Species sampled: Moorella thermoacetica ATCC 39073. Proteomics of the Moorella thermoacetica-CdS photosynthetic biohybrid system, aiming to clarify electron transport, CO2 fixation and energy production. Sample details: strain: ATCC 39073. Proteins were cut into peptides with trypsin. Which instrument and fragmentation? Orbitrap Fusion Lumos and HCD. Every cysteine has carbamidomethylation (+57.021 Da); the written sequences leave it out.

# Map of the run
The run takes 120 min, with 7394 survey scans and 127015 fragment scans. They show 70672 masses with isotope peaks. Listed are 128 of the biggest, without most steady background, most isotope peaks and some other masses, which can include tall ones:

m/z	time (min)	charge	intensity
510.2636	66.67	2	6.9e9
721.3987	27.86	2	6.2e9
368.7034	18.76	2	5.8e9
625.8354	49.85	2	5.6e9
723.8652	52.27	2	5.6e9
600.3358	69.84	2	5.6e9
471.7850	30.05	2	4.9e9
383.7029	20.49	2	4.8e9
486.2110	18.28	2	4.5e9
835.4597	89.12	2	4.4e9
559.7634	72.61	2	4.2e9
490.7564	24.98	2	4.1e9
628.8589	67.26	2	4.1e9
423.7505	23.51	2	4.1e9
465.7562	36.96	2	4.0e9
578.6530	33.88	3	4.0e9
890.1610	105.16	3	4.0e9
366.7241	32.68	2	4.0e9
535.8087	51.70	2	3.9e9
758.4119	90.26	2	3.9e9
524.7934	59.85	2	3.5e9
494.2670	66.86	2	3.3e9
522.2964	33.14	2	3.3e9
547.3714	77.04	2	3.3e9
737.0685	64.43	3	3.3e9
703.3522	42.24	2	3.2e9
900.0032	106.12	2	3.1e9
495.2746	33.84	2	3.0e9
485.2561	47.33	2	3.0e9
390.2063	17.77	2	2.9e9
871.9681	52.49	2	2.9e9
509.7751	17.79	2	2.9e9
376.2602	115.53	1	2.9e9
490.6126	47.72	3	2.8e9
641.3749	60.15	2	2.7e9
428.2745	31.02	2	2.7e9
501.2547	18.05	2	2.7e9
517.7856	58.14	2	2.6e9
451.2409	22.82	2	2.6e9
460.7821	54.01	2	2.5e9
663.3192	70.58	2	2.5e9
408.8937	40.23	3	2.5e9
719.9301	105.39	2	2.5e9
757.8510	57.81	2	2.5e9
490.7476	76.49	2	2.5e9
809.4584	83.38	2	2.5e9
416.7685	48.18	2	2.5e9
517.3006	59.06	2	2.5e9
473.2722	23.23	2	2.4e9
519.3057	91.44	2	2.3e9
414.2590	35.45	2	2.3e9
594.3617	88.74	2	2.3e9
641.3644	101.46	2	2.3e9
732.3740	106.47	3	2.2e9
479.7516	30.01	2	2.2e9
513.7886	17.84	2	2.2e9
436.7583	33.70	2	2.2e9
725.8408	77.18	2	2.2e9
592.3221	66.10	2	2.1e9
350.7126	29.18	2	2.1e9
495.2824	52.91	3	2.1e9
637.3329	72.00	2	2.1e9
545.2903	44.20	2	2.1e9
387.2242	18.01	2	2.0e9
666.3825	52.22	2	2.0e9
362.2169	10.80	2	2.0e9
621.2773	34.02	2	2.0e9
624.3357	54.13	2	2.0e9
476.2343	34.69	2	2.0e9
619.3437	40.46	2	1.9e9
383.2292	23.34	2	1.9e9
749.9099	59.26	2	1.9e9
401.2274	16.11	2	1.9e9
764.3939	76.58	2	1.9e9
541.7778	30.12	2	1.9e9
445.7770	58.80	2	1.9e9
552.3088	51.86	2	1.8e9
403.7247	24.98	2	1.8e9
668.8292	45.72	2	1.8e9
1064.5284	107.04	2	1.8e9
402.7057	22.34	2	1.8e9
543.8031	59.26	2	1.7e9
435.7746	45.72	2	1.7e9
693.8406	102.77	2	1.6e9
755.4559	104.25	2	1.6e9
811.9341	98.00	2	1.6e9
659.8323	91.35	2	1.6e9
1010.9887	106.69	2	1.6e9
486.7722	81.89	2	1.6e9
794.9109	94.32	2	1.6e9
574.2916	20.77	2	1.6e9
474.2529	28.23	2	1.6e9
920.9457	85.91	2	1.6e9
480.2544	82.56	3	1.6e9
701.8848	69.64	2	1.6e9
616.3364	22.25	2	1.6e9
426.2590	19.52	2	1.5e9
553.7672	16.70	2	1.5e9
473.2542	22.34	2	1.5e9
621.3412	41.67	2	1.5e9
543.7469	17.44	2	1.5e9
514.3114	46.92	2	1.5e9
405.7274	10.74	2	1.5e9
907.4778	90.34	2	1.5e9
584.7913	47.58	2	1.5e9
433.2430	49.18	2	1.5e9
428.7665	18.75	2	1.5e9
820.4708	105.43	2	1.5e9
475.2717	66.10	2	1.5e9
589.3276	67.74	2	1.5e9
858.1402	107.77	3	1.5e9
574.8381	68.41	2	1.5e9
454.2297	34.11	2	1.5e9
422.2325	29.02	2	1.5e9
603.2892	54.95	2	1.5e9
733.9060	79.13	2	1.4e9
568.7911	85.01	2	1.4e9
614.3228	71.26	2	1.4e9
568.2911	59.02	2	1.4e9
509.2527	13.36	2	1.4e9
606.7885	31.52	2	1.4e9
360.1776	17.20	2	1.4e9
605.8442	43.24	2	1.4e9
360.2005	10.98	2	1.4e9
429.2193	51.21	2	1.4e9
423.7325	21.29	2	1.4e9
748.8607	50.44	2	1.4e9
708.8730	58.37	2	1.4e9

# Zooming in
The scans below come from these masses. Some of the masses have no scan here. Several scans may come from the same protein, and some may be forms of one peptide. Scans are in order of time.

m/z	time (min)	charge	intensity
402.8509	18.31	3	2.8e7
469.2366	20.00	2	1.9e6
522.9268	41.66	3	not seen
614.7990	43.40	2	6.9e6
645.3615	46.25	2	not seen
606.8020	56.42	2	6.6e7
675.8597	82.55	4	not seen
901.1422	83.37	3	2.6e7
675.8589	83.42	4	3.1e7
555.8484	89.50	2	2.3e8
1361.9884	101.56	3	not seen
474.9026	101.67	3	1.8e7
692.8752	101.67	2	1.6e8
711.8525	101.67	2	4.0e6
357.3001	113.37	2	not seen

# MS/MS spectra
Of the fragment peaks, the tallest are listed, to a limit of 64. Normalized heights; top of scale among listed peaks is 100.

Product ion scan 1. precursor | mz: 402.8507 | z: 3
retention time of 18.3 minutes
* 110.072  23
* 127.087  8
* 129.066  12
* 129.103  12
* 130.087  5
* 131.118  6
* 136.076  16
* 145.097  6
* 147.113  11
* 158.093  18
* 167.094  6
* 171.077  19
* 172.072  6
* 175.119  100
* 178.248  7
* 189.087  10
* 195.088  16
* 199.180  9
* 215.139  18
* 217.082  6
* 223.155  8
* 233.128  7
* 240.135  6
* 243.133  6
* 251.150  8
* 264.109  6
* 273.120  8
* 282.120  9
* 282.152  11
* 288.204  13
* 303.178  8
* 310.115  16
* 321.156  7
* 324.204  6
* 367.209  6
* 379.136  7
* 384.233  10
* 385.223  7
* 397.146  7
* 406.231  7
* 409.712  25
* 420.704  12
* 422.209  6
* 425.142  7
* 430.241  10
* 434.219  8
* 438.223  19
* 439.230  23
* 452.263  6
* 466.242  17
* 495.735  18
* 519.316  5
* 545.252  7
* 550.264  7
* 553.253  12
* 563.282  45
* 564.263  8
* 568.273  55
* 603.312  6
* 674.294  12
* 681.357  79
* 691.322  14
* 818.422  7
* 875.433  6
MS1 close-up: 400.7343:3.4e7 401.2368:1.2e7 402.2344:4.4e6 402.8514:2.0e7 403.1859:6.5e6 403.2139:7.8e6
Sequences that fit:
1) TDDGHLETYR (confident)
From: DNA-directed RNA polymerase subunit beta (rpoB, A0A1J5P594, Neomoorella thermoacetica)
What each peak is: imm. H at 110.072, imm. Y at 136.076, y1-17 at 158.093, int GH-28 at 167.094, y1 at 175.119, a2 at 189.087, int GH at 195.088, int LE-28 at 215.139, b2 at 217.082, int HL-28 at 223.155, int LE at 243.133, int HL at 251.150, int DGH at 310.115, y2-17 at 321.156, y6^2 at 409.712, int DDGH at 425.142, y7^2 at 438.223, y3 at 439.230, y8^2 at 495.735, y4-18 at 550.264, y9^2 at 553.253, y4 at 568.273, y5 at 681.357, y6 at 818.422, y7 at 875.433

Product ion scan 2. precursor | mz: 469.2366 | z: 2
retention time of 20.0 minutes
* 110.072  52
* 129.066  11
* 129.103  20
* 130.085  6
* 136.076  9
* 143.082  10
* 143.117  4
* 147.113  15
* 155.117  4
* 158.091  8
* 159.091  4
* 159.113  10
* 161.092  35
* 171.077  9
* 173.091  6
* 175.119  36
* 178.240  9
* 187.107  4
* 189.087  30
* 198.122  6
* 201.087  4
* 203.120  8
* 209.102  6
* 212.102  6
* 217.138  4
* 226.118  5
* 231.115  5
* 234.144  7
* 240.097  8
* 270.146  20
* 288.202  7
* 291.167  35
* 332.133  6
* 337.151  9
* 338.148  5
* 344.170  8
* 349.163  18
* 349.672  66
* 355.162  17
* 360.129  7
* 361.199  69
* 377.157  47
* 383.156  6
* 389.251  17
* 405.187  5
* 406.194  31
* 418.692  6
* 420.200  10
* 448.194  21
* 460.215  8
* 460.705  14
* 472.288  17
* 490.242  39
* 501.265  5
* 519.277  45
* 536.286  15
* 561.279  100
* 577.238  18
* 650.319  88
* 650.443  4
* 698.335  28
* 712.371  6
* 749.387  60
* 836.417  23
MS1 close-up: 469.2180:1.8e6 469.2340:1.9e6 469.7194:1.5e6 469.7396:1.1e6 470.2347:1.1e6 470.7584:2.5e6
Sequences that fit:
1) TSVMIDGSK (confident)
From: Fructose-bisphosphate aldolase (Moth_2404, Q2RFV3)
What each peak is: y1-18 at 129.103, y1-17 at 130.085, y1 at 147.113, a2 at 161.092, b2-18 at 171.077, b2 at 189.087, y2 at 234.144, b3-18 at 270.146, y3 at 291.167, y4 at 406.194, y5-18 at 501.265, y5 at 519.277, y6 at 650.319, y7 at 749.387, y8 at 836.417

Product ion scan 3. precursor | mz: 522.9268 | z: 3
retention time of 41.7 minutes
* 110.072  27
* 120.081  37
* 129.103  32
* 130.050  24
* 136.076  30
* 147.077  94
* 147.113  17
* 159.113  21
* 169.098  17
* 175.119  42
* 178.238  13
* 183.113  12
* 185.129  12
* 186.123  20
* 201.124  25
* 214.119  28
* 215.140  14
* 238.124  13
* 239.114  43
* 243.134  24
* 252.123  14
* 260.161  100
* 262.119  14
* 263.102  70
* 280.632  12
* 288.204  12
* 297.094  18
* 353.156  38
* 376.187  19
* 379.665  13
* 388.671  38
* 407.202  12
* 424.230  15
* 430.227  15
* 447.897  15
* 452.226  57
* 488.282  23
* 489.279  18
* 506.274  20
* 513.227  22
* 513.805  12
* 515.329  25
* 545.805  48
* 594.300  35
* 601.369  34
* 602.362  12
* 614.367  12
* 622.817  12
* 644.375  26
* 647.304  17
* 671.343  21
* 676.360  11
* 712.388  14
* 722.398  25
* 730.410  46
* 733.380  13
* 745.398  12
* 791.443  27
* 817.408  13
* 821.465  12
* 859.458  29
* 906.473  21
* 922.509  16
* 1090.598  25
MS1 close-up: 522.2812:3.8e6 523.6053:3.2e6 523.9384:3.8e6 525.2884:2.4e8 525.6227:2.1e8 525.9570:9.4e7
Sequences that fit:
1) HLDHGTDFEQVLR (confident)
From: Fructose-bisphosphate aldolase (Moth_2404, Q2RFV3)
What each peak is: imm. H at 110.072, imm. F at 120.081, y1 at 175.119, b4^2 at 252.123, b5^2 at 280.632, y2 at 288.204, b7-18^2 at 379.665, b7^2 at 388.671, y4 at 515.329, y5 at 644.375, y6 at 791.443, y7 at 906.473

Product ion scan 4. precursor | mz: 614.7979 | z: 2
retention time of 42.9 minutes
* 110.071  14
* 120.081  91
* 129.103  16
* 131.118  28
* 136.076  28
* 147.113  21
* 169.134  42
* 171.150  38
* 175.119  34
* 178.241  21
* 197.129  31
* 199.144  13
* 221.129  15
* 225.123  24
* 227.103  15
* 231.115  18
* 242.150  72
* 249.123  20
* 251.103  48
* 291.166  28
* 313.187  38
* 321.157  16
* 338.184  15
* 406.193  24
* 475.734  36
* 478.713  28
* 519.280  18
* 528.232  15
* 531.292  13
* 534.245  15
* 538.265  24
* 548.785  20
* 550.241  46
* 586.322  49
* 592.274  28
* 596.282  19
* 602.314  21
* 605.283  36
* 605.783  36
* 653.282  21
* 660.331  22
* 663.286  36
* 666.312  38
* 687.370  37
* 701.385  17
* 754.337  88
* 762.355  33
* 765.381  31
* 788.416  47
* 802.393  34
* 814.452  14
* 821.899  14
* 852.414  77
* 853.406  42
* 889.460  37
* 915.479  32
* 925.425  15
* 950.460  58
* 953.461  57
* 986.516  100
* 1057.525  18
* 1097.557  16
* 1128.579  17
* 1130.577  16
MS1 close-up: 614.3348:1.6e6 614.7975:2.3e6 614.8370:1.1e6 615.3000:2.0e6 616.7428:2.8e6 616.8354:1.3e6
Relative to scan 2, the neutral mass is about 291.12 Da heavier. Shared peaks include scan 2's y1, y3, y4 and y5.
Sequences that fit:
1) AGFTSVM(+15.99)IDGSK (confident)
From: Fructose-bisphosphate aldolase (Moth_2404, Q2RFV3)
What each peak is: imm. F at 120.081, y1-18 at 129.103, y1 at 147.113, y3 at 291.166, y4 at 406.193, y5 at 519.280, y6-64 at 602.314, y6 at 666.312, y7-64 at 701.385, y7 at 765.381, y8-64 at 788.416, y8 at 852.414, y9-64 at 889.460, y9 at 953.461
Likely interfering peptide: IQALDTPDNLK (2+), giving b2 at 242.150, b3 at 313.187, y5 at 586.322, y6 at 687.370, y7 at 802.393, y8 at 915.479, y9 at 986.516

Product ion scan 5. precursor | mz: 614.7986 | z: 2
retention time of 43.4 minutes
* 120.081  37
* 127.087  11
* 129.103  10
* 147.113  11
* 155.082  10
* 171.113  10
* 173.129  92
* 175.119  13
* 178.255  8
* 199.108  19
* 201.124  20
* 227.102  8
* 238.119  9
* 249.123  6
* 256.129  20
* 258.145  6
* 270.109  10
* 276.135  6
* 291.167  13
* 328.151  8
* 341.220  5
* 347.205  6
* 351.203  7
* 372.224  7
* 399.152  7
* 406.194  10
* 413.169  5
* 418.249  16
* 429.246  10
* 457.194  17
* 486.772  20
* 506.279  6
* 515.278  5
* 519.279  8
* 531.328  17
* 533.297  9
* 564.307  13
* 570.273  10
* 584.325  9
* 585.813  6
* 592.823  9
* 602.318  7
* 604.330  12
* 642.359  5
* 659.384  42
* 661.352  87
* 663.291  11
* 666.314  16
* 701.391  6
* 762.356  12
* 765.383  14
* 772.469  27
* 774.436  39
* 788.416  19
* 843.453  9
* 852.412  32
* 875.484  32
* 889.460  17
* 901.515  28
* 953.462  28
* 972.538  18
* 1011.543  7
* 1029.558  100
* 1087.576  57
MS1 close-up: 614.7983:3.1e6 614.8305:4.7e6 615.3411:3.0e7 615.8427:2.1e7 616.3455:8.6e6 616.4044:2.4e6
The same precursor as scan 4 and at about the same time. Shared peaks include that scan's y1, y3, y4, y5, y6, y7, y8 and y9.
Sequences that fit:
1) AGFTSVM(+15.99)IDGSK (confident)
From: Fructose-bisphosphate aldolase (Moth_2404, Q2RFV3)
What each peak is: imm. F at 120.081, y1-18 at 129.103, y1 at 147.113, b3 at 276.135, y3 at 291.167, y4 at 406.194, y5 at 519.279, y11-18^2 at 570.273, y6-64 at 602.318, y6 at 666.314, y7 at 765.383, y8-64 at 788.416, y8 at 852.412, y9-64 at 889.460, y9 at 953.462
Likely interfering peptide: TVGPTLGADSLAK (2+), giving b2 at 201.124, b3 at 258.145, y5 at 533.297, y6 at 604.330, y7 at 661.352, y8 at 774.436, y9 at 875.484, y10 at 972.538, y11 at 1029.558

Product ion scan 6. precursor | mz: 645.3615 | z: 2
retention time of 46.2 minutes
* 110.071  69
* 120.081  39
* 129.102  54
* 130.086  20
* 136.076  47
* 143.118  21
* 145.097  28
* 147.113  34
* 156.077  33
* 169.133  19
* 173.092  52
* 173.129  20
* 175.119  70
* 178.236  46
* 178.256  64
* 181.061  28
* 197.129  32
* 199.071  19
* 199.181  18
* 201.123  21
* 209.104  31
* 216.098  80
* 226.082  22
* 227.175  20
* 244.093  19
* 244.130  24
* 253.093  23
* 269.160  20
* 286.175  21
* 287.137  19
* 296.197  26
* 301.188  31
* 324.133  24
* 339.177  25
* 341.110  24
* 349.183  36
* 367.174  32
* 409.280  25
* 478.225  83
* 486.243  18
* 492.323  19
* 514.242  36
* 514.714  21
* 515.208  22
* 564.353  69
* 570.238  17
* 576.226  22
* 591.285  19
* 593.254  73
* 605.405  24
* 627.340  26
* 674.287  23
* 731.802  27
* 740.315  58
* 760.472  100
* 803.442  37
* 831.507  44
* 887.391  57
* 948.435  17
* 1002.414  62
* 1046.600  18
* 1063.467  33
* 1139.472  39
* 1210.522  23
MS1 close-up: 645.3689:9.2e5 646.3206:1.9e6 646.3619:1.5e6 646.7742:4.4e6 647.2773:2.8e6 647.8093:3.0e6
Sequences that fit:
1) TAASQAPVPVVLH (confident)
From: Fructose-bisphosphate aldolase (Moth_2404, Q2RFV3)
What each peak is: imm. H at 110.071, a2 at 145.097, y1 at 156.077, b2 at 173.092, b3 at 244.130, y2 at 269.160, int ASQ at 287.137, int VPV at 296.197, int PVVL at 409.280, y5 at 564.353, int PVPVVL at 605.405, y7 at 760.472, y8 at 831.507, y10 at 1046.600

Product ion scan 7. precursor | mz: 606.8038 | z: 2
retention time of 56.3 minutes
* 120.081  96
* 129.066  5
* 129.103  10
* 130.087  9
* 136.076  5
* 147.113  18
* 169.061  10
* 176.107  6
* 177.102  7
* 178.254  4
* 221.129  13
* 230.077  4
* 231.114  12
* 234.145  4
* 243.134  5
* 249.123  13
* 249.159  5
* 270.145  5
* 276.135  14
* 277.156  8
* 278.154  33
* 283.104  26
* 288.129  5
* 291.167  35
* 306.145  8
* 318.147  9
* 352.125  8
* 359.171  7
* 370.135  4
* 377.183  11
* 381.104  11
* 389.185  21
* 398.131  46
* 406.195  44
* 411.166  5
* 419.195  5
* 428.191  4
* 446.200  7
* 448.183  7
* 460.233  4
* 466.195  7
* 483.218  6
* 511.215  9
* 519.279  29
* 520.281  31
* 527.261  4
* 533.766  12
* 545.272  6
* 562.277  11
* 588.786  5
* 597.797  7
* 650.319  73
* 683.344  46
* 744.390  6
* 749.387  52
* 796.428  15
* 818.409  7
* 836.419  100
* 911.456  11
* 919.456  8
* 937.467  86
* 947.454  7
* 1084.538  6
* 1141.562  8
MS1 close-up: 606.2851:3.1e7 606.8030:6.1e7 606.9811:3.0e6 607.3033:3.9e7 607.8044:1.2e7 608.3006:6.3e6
Relative to scan 4, this peptide measures about 15.99 Da lighter. The peaks in common include scan 4's y1, y3, y4 and y5. Shifted by that mass: that scan's y6 to 650.319, y7 to 749.387, y8 to 836.419, y9 to 937.467.
Sequences that fit:
1) AGFTSVMIDGSK (confident)
From: Fructose-bisphosphate aldolase (Moth_2404, Q2RFV3)
What each peak is: imm. F at 120.081, b2 at 129.066, y1-18 at 129.103, y1-17 at 130.087, y1 at 147.113, int FT-28 at 221.129, int FT-18 at 231.114, y2 at 234.145, int FT at 249.123, b3 at 276.135, y3 at 291.167, int GFT at 306.145, int SVM at 318.147, b4-18 at 359.171, b4 at 377.183, y4 at 406.195, int TSVM at 419.195, b5-18 at 446.200, y9-18^2 at 460.233, y5 at 519.279, y10-18^2 at 533.766, b6-18 at 545.272, y11-18^2 at 562.277, precursor-18^2 at 597.797, y6 at 650.319, y7 at 749.387, y8-18 at 818.409, y8 at 836.419, y9-18 at 919.456, y9 at 937.467, y10 at 1084.538, y11 at 1141.562
Likely interfering peptide: EGNDLYLEMK (2+), giving y2 at 278.154, y4 at 520.281, y5 at 683.344, y6 at 796.428, y7 at 911.456

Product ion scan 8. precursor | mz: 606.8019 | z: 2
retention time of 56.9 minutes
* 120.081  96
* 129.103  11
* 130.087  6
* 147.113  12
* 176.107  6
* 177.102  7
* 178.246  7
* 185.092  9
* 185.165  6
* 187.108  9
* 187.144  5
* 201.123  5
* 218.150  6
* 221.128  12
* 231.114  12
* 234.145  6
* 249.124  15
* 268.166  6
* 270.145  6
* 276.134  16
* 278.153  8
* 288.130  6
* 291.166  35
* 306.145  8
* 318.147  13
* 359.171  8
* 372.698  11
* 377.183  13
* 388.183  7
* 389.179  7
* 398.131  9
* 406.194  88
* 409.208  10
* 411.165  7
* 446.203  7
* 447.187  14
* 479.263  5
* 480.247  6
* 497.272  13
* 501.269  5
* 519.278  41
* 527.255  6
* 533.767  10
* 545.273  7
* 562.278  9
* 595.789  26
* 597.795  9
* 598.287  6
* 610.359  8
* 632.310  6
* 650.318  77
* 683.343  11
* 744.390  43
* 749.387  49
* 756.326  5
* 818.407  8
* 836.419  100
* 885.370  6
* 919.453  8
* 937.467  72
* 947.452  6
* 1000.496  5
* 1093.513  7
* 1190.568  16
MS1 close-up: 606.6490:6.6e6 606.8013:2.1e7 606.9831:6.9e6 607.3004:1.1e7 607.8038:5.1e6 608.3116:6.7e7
The same precursor as scan 7. Shared peaks include that scan's y2, y3, y4, y5, y6, y7, y8 and y9.
Sequences that fit:
1) AGFTSVMIDGSK (confident)
From: Fructose-bisphosphate aldolase (Moth_2404, Q2RFV3)
What each peak is: imm. F at 120.081, y1-18 at 129.103, y1-17 at 130.087, y1 at 147.113, int SV at 187.108, int FT-28 at 221.128, int FT-18 at 231.114, y2 at 234.145, int FT at 249.124, b3 at 276.134, y3 at 291.166, int GFT at 306.145, int SVM at 318.147, b4-18 at 359.171, b4 at 377.183, y4-18 at 388.183, y4 at 406.194, b5-18 at 446.203, y5-18 at 501.269, y5 at 519.278, y10-18^2 at 533.767, b6-18 at 545.273, y11-18^2 at 562.278, precursor-18^2 at 597.795, precursor-17^2 at 598.287, y6-18 at 632.310, y6 at 650.318, y7 at 749.387, y8-18 at 818.407, y8 at 836.419, y9-18 at 919.453, y9 at 937.467

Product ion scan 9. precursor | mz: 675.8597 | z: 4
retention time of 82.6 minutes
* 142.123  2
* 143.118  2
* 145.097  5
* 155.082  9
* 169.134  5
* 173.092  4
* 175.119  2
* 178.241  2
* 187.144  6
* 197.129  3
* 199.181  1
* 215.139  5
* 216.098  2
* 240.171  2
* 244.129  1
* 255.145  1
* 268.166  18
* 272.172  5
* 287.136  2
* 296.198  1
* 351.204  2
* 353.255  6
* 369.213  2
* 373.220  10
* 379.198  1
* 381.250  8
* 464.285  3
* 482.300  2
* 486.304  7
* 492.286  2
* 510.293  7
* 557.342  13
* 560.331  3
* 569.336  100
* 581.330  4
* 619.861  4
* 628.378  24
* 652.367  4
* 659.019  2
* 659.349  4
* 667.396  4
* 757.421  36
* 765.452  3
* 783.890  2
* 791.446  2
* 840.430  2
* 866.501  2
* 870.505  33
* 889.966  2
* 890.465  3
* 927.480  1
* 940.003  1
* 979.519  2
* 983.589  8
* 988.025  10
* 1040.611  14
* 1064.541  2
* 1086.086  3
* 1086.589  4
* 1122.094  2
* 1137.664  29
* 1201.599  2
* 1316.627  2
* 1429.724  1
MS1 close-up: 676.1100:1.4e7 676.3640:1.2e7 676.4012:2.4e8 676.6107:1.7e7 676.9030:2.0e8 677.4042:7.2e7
Sequences that fit:
1) TAASQAPVPVVLHLDHGTDFEQVLR (probable)
From: Fructose-bisphosphate aldolase (Moth_2404, Q2RFV3)
What each peak is: a2 at 145.097, b2-18 at 155.082, b2 at 173.092, y1 at 175.119, b3 at 244.129, y17^3 at 659.019, y17^3 iso1 at 659.349, y13^2 at 783.890, y6 at 791.446, y14^2 at 840.430, y15^2 at 889.966, y15^2 iso1 at 890.465, y17-17^2 at 979.519, y17^2 at 988.025, y9 at 1064.541, y19^2 at 1086.086, y19^2 iso1 at 1086.589, y10 at 1201.599, y11 at 1316.627
Likely interfering peptide: LTPGLLEAAITPR (2+), giving b2 at 215.139, y2 at 272.172, b4 at 369.213, y3 at 373.220, b5 at 482.300, y4 at 486.304, y5 at 557.342, y6 at 628.378, y7 at 757.421, b9 at 866.501, y8 at 870.505, y9 at 983.589, y10 at 1040.611, y11 at 1137.664

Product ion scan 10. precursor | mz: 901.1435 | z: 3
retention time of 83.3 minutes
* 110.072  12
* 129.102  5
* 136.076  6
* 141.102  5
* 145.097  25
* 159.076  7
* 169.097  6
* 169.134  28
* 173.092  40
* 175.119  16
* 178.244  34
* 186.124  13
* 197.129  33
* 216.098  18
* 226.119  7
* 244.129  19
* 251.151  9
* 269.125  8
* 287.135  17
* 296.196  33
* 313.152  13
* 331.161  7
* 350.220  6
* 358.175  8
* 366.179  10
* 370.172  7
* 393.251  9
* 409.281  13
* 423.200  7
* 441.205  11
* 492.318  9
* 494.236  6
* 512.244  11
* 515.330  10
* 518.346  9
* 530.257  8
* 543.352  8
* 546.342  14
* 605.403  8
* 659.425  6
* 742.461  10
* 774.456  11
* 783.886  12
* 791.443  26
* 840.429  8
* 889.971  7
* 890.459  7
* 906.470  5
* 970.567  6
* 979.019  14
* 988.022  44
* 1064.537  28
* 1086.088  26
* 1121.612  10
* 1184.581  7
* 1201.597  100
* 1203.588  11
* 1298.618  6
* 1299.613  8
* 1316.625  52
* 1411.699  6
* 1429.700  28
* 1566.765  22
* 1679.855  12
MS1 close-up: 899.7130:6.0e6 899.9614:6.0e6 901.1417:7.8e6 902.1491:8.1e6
Sequences that fit:
1) TAASQAPVPVVLHLDHGTDFEQVLR with an M+1 precursor (confident)
From: Fructose-bisphosphate aldolase (Moth_2404, Q2RFV3)
What each peak is: imm. H at 110.072, int AP-28 at 141.102, a2 at 145.097, int AS at 159.076, int AP at 169.097, int PV-28 at 169.134, b2 at 173.092, y1 at 175.119, int PV at 197.129, int SQ at 216.098, b3-18 at 226.119, b3 at 244.129, int LH at 251.151, int ASQ-18 at 269.125, int ASQ at 287.135, int VPV at 296.196, b4-18 at 313.152, b4 at 331.161, int VLH at 350.220, int AASQ at 358.175, int HLD at 366.179, int PVPV at 393.251, int PVVL at 409.281, int LDHG at 423.200, b5-18 at 441.205, int PVPVV at 492.318, b6-18 at 512.244, y4 at 515.330, b6 at 530.257, int PVVLH at 546.342, int PVPVVL at 605.403, int PVVLHL at 659.425, y13^2 at 783.886, y6 at 791.443, y14^2 at 840.429, y15^2 at 889.971, y7 at 906.470, y17-18^2 at 979.019, y17^2 at 988.022, y9 at 1064.537, y19^2 at 1086.088, y20^2 at 1121.612, y10-17 at 1184.581, y10 at 1201.597, y11-18 at 1298.618, y11-18 iso1 at 1299.613, y11 at 1316.625, y12-18 at 1411.699, y12 at 1429.700, y13 at 1566.765, y14 at 1679.855

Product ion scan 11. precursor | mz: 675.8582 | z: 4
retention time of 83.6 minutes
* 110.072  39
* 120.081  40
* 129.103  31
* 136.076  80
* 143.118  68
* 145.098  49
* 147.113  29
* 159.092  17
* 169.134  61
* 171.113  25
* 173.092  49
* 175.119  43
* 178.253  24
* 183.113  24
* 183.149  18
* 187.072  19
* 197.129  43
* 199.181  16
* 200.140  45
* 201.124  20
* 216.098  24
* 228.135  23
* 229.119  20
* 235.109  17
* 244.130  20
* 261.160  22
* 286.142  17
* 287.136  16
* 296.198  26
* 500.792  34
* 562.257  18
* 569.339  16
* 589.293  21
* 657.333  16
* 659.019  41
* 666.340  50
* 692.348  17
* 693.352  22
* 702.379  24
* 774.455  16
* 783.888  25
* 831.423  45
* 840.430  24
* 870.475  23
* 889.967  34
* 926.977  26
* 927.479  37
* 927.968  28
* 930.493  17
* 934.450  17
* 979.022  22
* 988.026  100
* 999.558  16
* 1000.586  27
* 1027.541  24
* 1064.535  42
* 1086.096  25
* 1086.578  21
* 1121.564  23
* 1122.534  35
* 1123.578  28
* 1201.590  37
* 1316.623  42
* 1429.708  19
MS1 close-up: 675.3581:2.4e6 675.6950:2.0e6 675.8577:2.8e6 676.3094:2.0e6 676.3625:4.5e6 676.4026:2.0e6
The same precursor as scan 9. Shared peaks include that scan's y9, y10, y11, y13^2, y14^2, y15^2, y17^2 and y17^3.
Sequences that fit:
1) TAASQAPVPVVLHLDHGTDFEQVLR (confident)
From: Fructose-bisphosphate aldolase (Moth_2404, Q2RFV3)
What each peak is: imm. H at 110.072, imm. F at 120.081, a2 at 145.098, b2 at 173.092, y1 at 175.119, b3 at 244.130, int ASQ at 287.136, int VPV at 296.198, y17^3 at 659.019, y13^2 at 783.888, y14-18^2 at 831.423, y14^2 at 840.430, y15^2 at 889.967, y16-18^2 at 930.493, y17-18^2 at 979.022, y17^2 at 988.026, y9 at 1064.535, y10 at 1201.590, y11 at 1316.623, y12 at 1429.708

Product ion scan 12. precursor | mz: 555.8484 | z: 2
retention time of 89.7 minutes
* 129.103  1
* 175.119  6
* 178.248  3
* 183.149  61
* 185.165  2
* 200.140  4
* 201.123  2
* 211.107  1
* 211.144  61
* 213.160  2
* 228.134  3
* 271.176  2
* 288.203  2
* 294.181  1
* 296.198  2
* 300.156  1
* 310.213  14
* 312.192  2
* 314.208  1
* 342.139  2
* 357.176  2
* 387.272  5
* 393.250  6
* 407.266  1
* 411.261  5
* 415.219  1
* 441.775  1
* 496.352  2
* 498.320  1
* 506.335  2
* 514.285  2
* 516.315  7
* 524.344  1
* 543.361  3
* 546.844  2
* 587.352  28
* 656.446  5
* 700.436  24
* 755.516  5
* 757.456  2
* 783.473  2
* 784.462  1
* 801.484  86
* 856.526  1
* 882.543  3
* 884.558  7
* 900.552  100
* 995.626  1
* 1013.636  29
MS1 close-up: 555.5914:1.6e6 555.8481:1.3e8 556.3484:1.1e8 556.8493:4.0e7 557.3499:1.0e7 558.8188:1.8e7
Sequences that fit:
1) PLVTLAEVLR (confident)
From: Fructose-bisphosphate aldolase (Moth_2404, Q2RFV3)
What each peak is: y1 at 175.119, a2 at 183.149, int LV-28 at 185.165, int VT at 201.123, b2 at 211.144, int LV at 213.160, y2-17 at 271.176, y2 at 288.203, y5^2 at 294.181, int LVT-18 at 296.198, int AEV at 300.156, b3 at 310.213, int LVT at 314.208, y3 at 387.272, b4-18 at 393.250, b4 at 411.261, int TLAE at 415.219, y8-18^2 at 441.775, a5 at 496.352, y9-18^2 at 498.320, b5-18 at 506.335, y4 at 516.315, b5 at 524.344, precursor-18^2 at 546.844, y5 at 587.352, y6 at 700.436, y7-18 at 783.473, y7-17 at 784.462, y7 at 801.484, y8-18 at 882.543, y8 at 900.552, y9-18 at 995.626, y9 at 1013.636
Likely interfering peptide: NLEVIAAIIR (2+), giving b2 at 228.134, b3 at 357.176, y5 at 543.361, y6 at 656.446, y7 at 755.516, y8 at 884.558

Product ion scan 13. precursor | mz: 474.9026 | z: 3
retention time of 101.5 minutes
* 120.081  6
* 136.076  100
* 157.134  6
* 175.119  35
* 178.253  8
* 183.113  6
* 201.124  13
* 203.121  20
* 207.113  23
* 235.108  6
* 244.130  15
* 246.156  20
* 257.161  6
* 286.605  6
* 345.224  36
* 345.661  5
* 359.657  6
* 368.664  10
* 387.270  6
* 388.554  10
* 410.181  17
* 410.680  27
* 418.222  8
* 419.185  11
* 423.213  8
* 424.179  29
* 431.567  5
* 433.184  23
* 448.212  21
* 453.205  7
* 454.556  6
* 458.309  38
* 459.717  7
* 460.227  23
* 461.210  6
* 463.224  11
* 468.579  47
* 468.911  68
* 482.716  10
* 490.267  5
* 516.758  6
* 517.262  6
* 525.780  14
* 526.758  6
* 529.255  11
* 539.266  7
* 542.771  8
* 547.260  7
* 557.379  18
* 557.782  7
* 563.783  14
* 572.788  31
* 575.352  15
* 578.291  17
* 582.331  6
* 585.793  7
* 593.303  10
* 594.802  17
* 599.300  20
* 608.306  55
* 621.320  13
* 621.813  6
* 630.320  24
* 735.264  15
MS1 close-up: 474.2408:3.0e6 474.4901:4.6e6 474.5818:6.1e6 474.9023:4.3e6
Sequences that fit:
1) YAGLEYITSLVR + a calcium ion in place of two protons (+37.947 Da) (site open) (probable)
From: Fructose-bisphosphate aldolase (Moth_2404, Q2RFV3)
What each peak is: imm. Y at 136.076, y1 at 175.119, a2 at 207.113, b2 at 235.108, y2-17 at 257.161, y3 at 387.270, y9-17^2 at 557.782, y5 at 575.352, y10-18^2 at 585.793, y10^2 at 594.802, y11-18^2 at 621.320, y11-17^2 at 621.813, y11^2 at 630.320, b6 at 735.264

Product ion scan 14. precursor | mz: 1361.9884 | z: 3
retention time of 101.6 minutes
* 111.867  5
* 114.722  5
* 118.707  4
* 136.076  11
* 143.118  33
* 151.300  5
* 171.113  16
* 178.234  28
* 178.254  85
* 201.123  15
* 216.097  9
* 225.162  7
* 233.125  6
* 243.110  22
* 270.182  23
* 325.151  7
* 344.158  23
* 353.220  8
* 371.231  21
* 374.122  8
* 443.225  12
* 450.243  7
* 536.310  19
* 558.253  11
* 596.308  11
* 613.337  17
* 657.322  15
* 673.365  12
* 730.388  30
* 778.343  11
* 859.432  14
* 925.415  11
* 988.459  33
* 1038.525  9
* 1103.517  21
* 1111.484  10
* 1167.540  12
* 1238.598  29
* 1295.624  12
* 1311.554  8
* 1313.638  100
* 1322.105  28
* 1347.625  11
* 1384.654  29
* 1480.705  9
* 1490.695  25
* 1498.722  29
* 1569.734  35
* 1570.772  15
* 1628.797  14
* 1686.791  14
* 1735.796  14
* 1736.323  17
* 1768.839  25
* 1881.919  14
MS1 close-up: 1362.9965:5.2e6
Sequences that fit:
1) GIVTNEVDYLTADEEDKYFIAQANAPLDEEGHFLEK (possible)
2) GIVTNQVDYLTADEEDKYFIAQANAPLDEEGHFLEK with an M+1 precursor (possible)
More than one peptide fits the precursor and some of the fragments.
From: DNA-directed RNA polymerase subunit beta (rpoB, A0A1J5P594, Neomoorella thermoacetica), if the peptide is right
What each peak is for the first candidate: imm. Y at 136.076, a2 at 143.118, b2 at 171.113, int VT at 201.123, int TN at 216.097, b3 at 270.182, b4-18 at 353.220, b4 at 371.231, int DEE at 374.122, y4 at 536.310, b6-18 at 596.308, y11^2 at 657.322, y5 at 673.365, y6 at 730.388, y7 at 859.432, y8 at 988.459, y9 at 1103.517, y11-18 at 1295.624, y11 at 1313.638, y12 at 1384.654, y13-18 at 1480.705, y26^2 at 1490.695, y13 at 1498.722, y14 at 1569.734, y28^2 at 1628.797, y30^2 at 1735.796, y16 at 1768.839, y17 at 1881.919

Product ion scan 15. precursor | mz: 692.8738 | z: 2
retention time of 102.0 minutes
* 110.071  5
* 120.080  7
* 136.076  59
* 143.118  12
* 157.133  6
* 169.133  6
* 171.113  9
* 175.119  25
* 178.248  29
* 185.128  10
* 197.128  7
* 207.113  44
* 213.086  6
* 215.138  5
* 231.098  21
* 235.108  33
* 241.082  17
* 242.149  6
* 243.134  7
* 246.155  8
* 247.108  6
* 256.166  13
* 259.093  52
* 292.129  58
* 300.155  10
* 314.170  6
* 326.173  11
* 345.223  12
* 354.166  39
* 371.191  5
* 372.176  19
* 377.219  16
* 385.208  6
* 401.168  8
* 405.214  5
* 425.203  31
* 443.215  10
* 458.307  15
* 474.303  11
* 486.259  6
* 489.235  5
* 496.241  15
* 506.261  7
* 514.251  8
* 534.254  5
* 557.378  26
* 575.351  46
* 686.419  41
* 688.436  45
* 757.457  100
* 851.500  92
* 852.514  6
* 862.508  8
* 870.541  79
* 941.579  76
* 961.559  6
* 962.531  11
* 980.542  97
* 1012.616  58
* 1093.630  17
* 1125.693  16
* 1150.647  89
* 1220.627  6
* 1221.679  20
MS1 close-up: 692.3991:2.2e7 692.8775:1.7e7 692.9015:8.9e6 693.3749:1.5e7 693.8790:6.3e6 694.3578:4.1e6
Relative to scan 13, this peptide measures about 37.95 Da lighter. The peaks in common include that scan's b2, y1 and y5.
Sequences that fit:
1) YAGLEYITSLVR (probable)
From: Fructose-bisphosphate aldolase (Moth_2404, Q2RFV3)
What each peak is: imm. Y at 136.076, int GL-28 at 143.118, int GL at 171.113, y1 at 175.119, int IT-18 at 197.128, a2 at 207.113, int IT at 215.138, b2 at 235.108, int AGL at 242.149, int LE at 243.134, b3 at 292.129, int GLE at 300.155, int AGLE at 371.191, a4 at 377.219, b4 at 405.214, y4 at 474.303, a5 at 506.261, b5 at 534.254, y5 at 575.351, y6 at 688.436, y7 at 851.500, y8-18 at 962.531, y8 at 980.542, y9 at 1093.630, y10 at 1150.647, y11 at 1221.679
Likely interfering peptide: EELAALAEVIVAR (2+), giving y2 at 246.155, b2 at 259.093, y3 at 345.223, b3 at 372.176, b4 at 443.215, y4 at 458.307, b5 at 514.251, y5 at 557.378, y6 at 686.419, y7 at 757.457, y8 at 870.541, y9 at 941.579, y10 at 1012.616, y11 at 1125.693

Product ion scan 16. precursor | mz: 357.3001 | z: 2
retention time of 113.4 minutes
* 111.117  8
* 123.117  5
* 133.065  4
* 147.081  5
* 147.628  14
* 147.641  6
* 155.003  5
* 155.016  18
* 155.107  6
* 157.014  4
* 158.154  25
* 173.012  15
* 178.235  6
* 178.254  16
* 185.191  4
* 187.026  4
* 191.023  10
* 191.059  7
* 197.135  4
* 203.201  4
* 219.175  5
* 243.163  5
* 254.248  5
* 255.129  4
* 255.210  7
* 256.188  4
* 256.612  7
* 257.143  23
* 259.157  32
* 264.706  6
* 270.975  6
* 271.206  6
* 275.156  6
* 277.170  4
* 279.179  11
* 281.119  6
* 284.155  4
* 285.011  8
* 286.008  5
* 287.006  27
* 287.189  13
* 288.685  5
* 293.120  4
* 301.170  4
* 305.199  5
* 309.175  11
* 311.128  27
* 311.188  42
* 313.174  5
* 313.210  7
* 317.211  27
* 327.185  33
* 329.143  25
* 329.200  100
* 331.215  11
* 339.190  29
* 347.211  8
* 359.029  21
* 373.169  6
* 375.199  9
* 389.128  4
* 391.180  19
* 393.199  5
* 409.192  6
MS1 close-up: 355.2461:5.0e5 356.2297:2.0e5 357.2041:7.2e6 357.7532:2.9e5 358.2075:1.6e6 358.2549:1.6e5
Sequences that fit: no peptide assigned

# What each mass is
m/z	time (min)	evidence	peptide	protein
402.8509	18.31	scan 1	TDDGHLETYR	rpoB
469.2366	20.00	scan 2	TSVMIDGSK	Fructose-bisphosphate aldolase (Q2RFV3)
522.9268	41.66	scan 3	HLDHGTDFEQVLR	Fructose-bisphosphate aldolase (Q2RFV3)
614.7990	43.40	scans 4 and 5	AGFTSVM(+15.99)IDGSK	Fructose-bisphosphate aldolase (Q2RFV3)
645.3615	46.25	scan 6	TAASQAPVPVVLH	Fructose-bisphosphate aldolase (Q2RFV3)
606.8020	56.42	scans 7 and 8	AGFTSVMIDGSK	Fructose-bisphosphate aldolase (Q2RFV3)
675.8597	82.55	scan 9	TAASQAPVPVVLHLDHGTDFEQVLR	Fructose-bisphosphate aldolase (Q2RFV3)
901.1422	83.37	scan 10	TAASQAPVPVVLHLDHGTDFEQVLR with an M+1 precursor	Fructose-bisphosphate aldolase (Q2RFV3)
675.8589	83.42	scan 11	TAASQAPVPVVLHLDHGTDFEQVLR	Fructose-bisphosphate aldolase (Q2RFV3)
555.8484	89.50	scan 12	PLVTLAEVLR	Fructose-bisphosphate aldolase (Q2RFV3)
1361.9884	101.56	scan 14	GIVTNEVDYLTADEEDKYFIAQANAPLDEEGHFLEK (uncertain)	rpoB, if the peptide is right
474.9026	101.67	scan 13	YAGLEYITSLVR + a calcium ion in place of two protons (+37.947 Da) (site open)	Fructose-bisphosphate aldolase (Q2RFV3)
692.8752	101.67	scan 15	YAGLEYITSLVR	Fructose-bisphosphate aldolase (Q2RFV3)
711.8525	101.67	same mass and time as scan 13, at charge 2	YAGLEYITSLVR, carrying a calcium ion in place of two protons (+37.947 Da) at an undetermined site	Fructose-bisphosphate aldolase (Q2RFV3)
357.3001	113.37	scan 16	unknown	-

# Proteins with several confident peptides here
- Scans 2, 3, 4, 5, 6, 7, 8, 9, 10, 11, 12, 13 and 15: 7 peptides of Fructose-bisphosphate aldolase (Moth_2404, Q2RFV3). These scans cover residues 2-11, 56-92 and 96-107 of its 286 residues.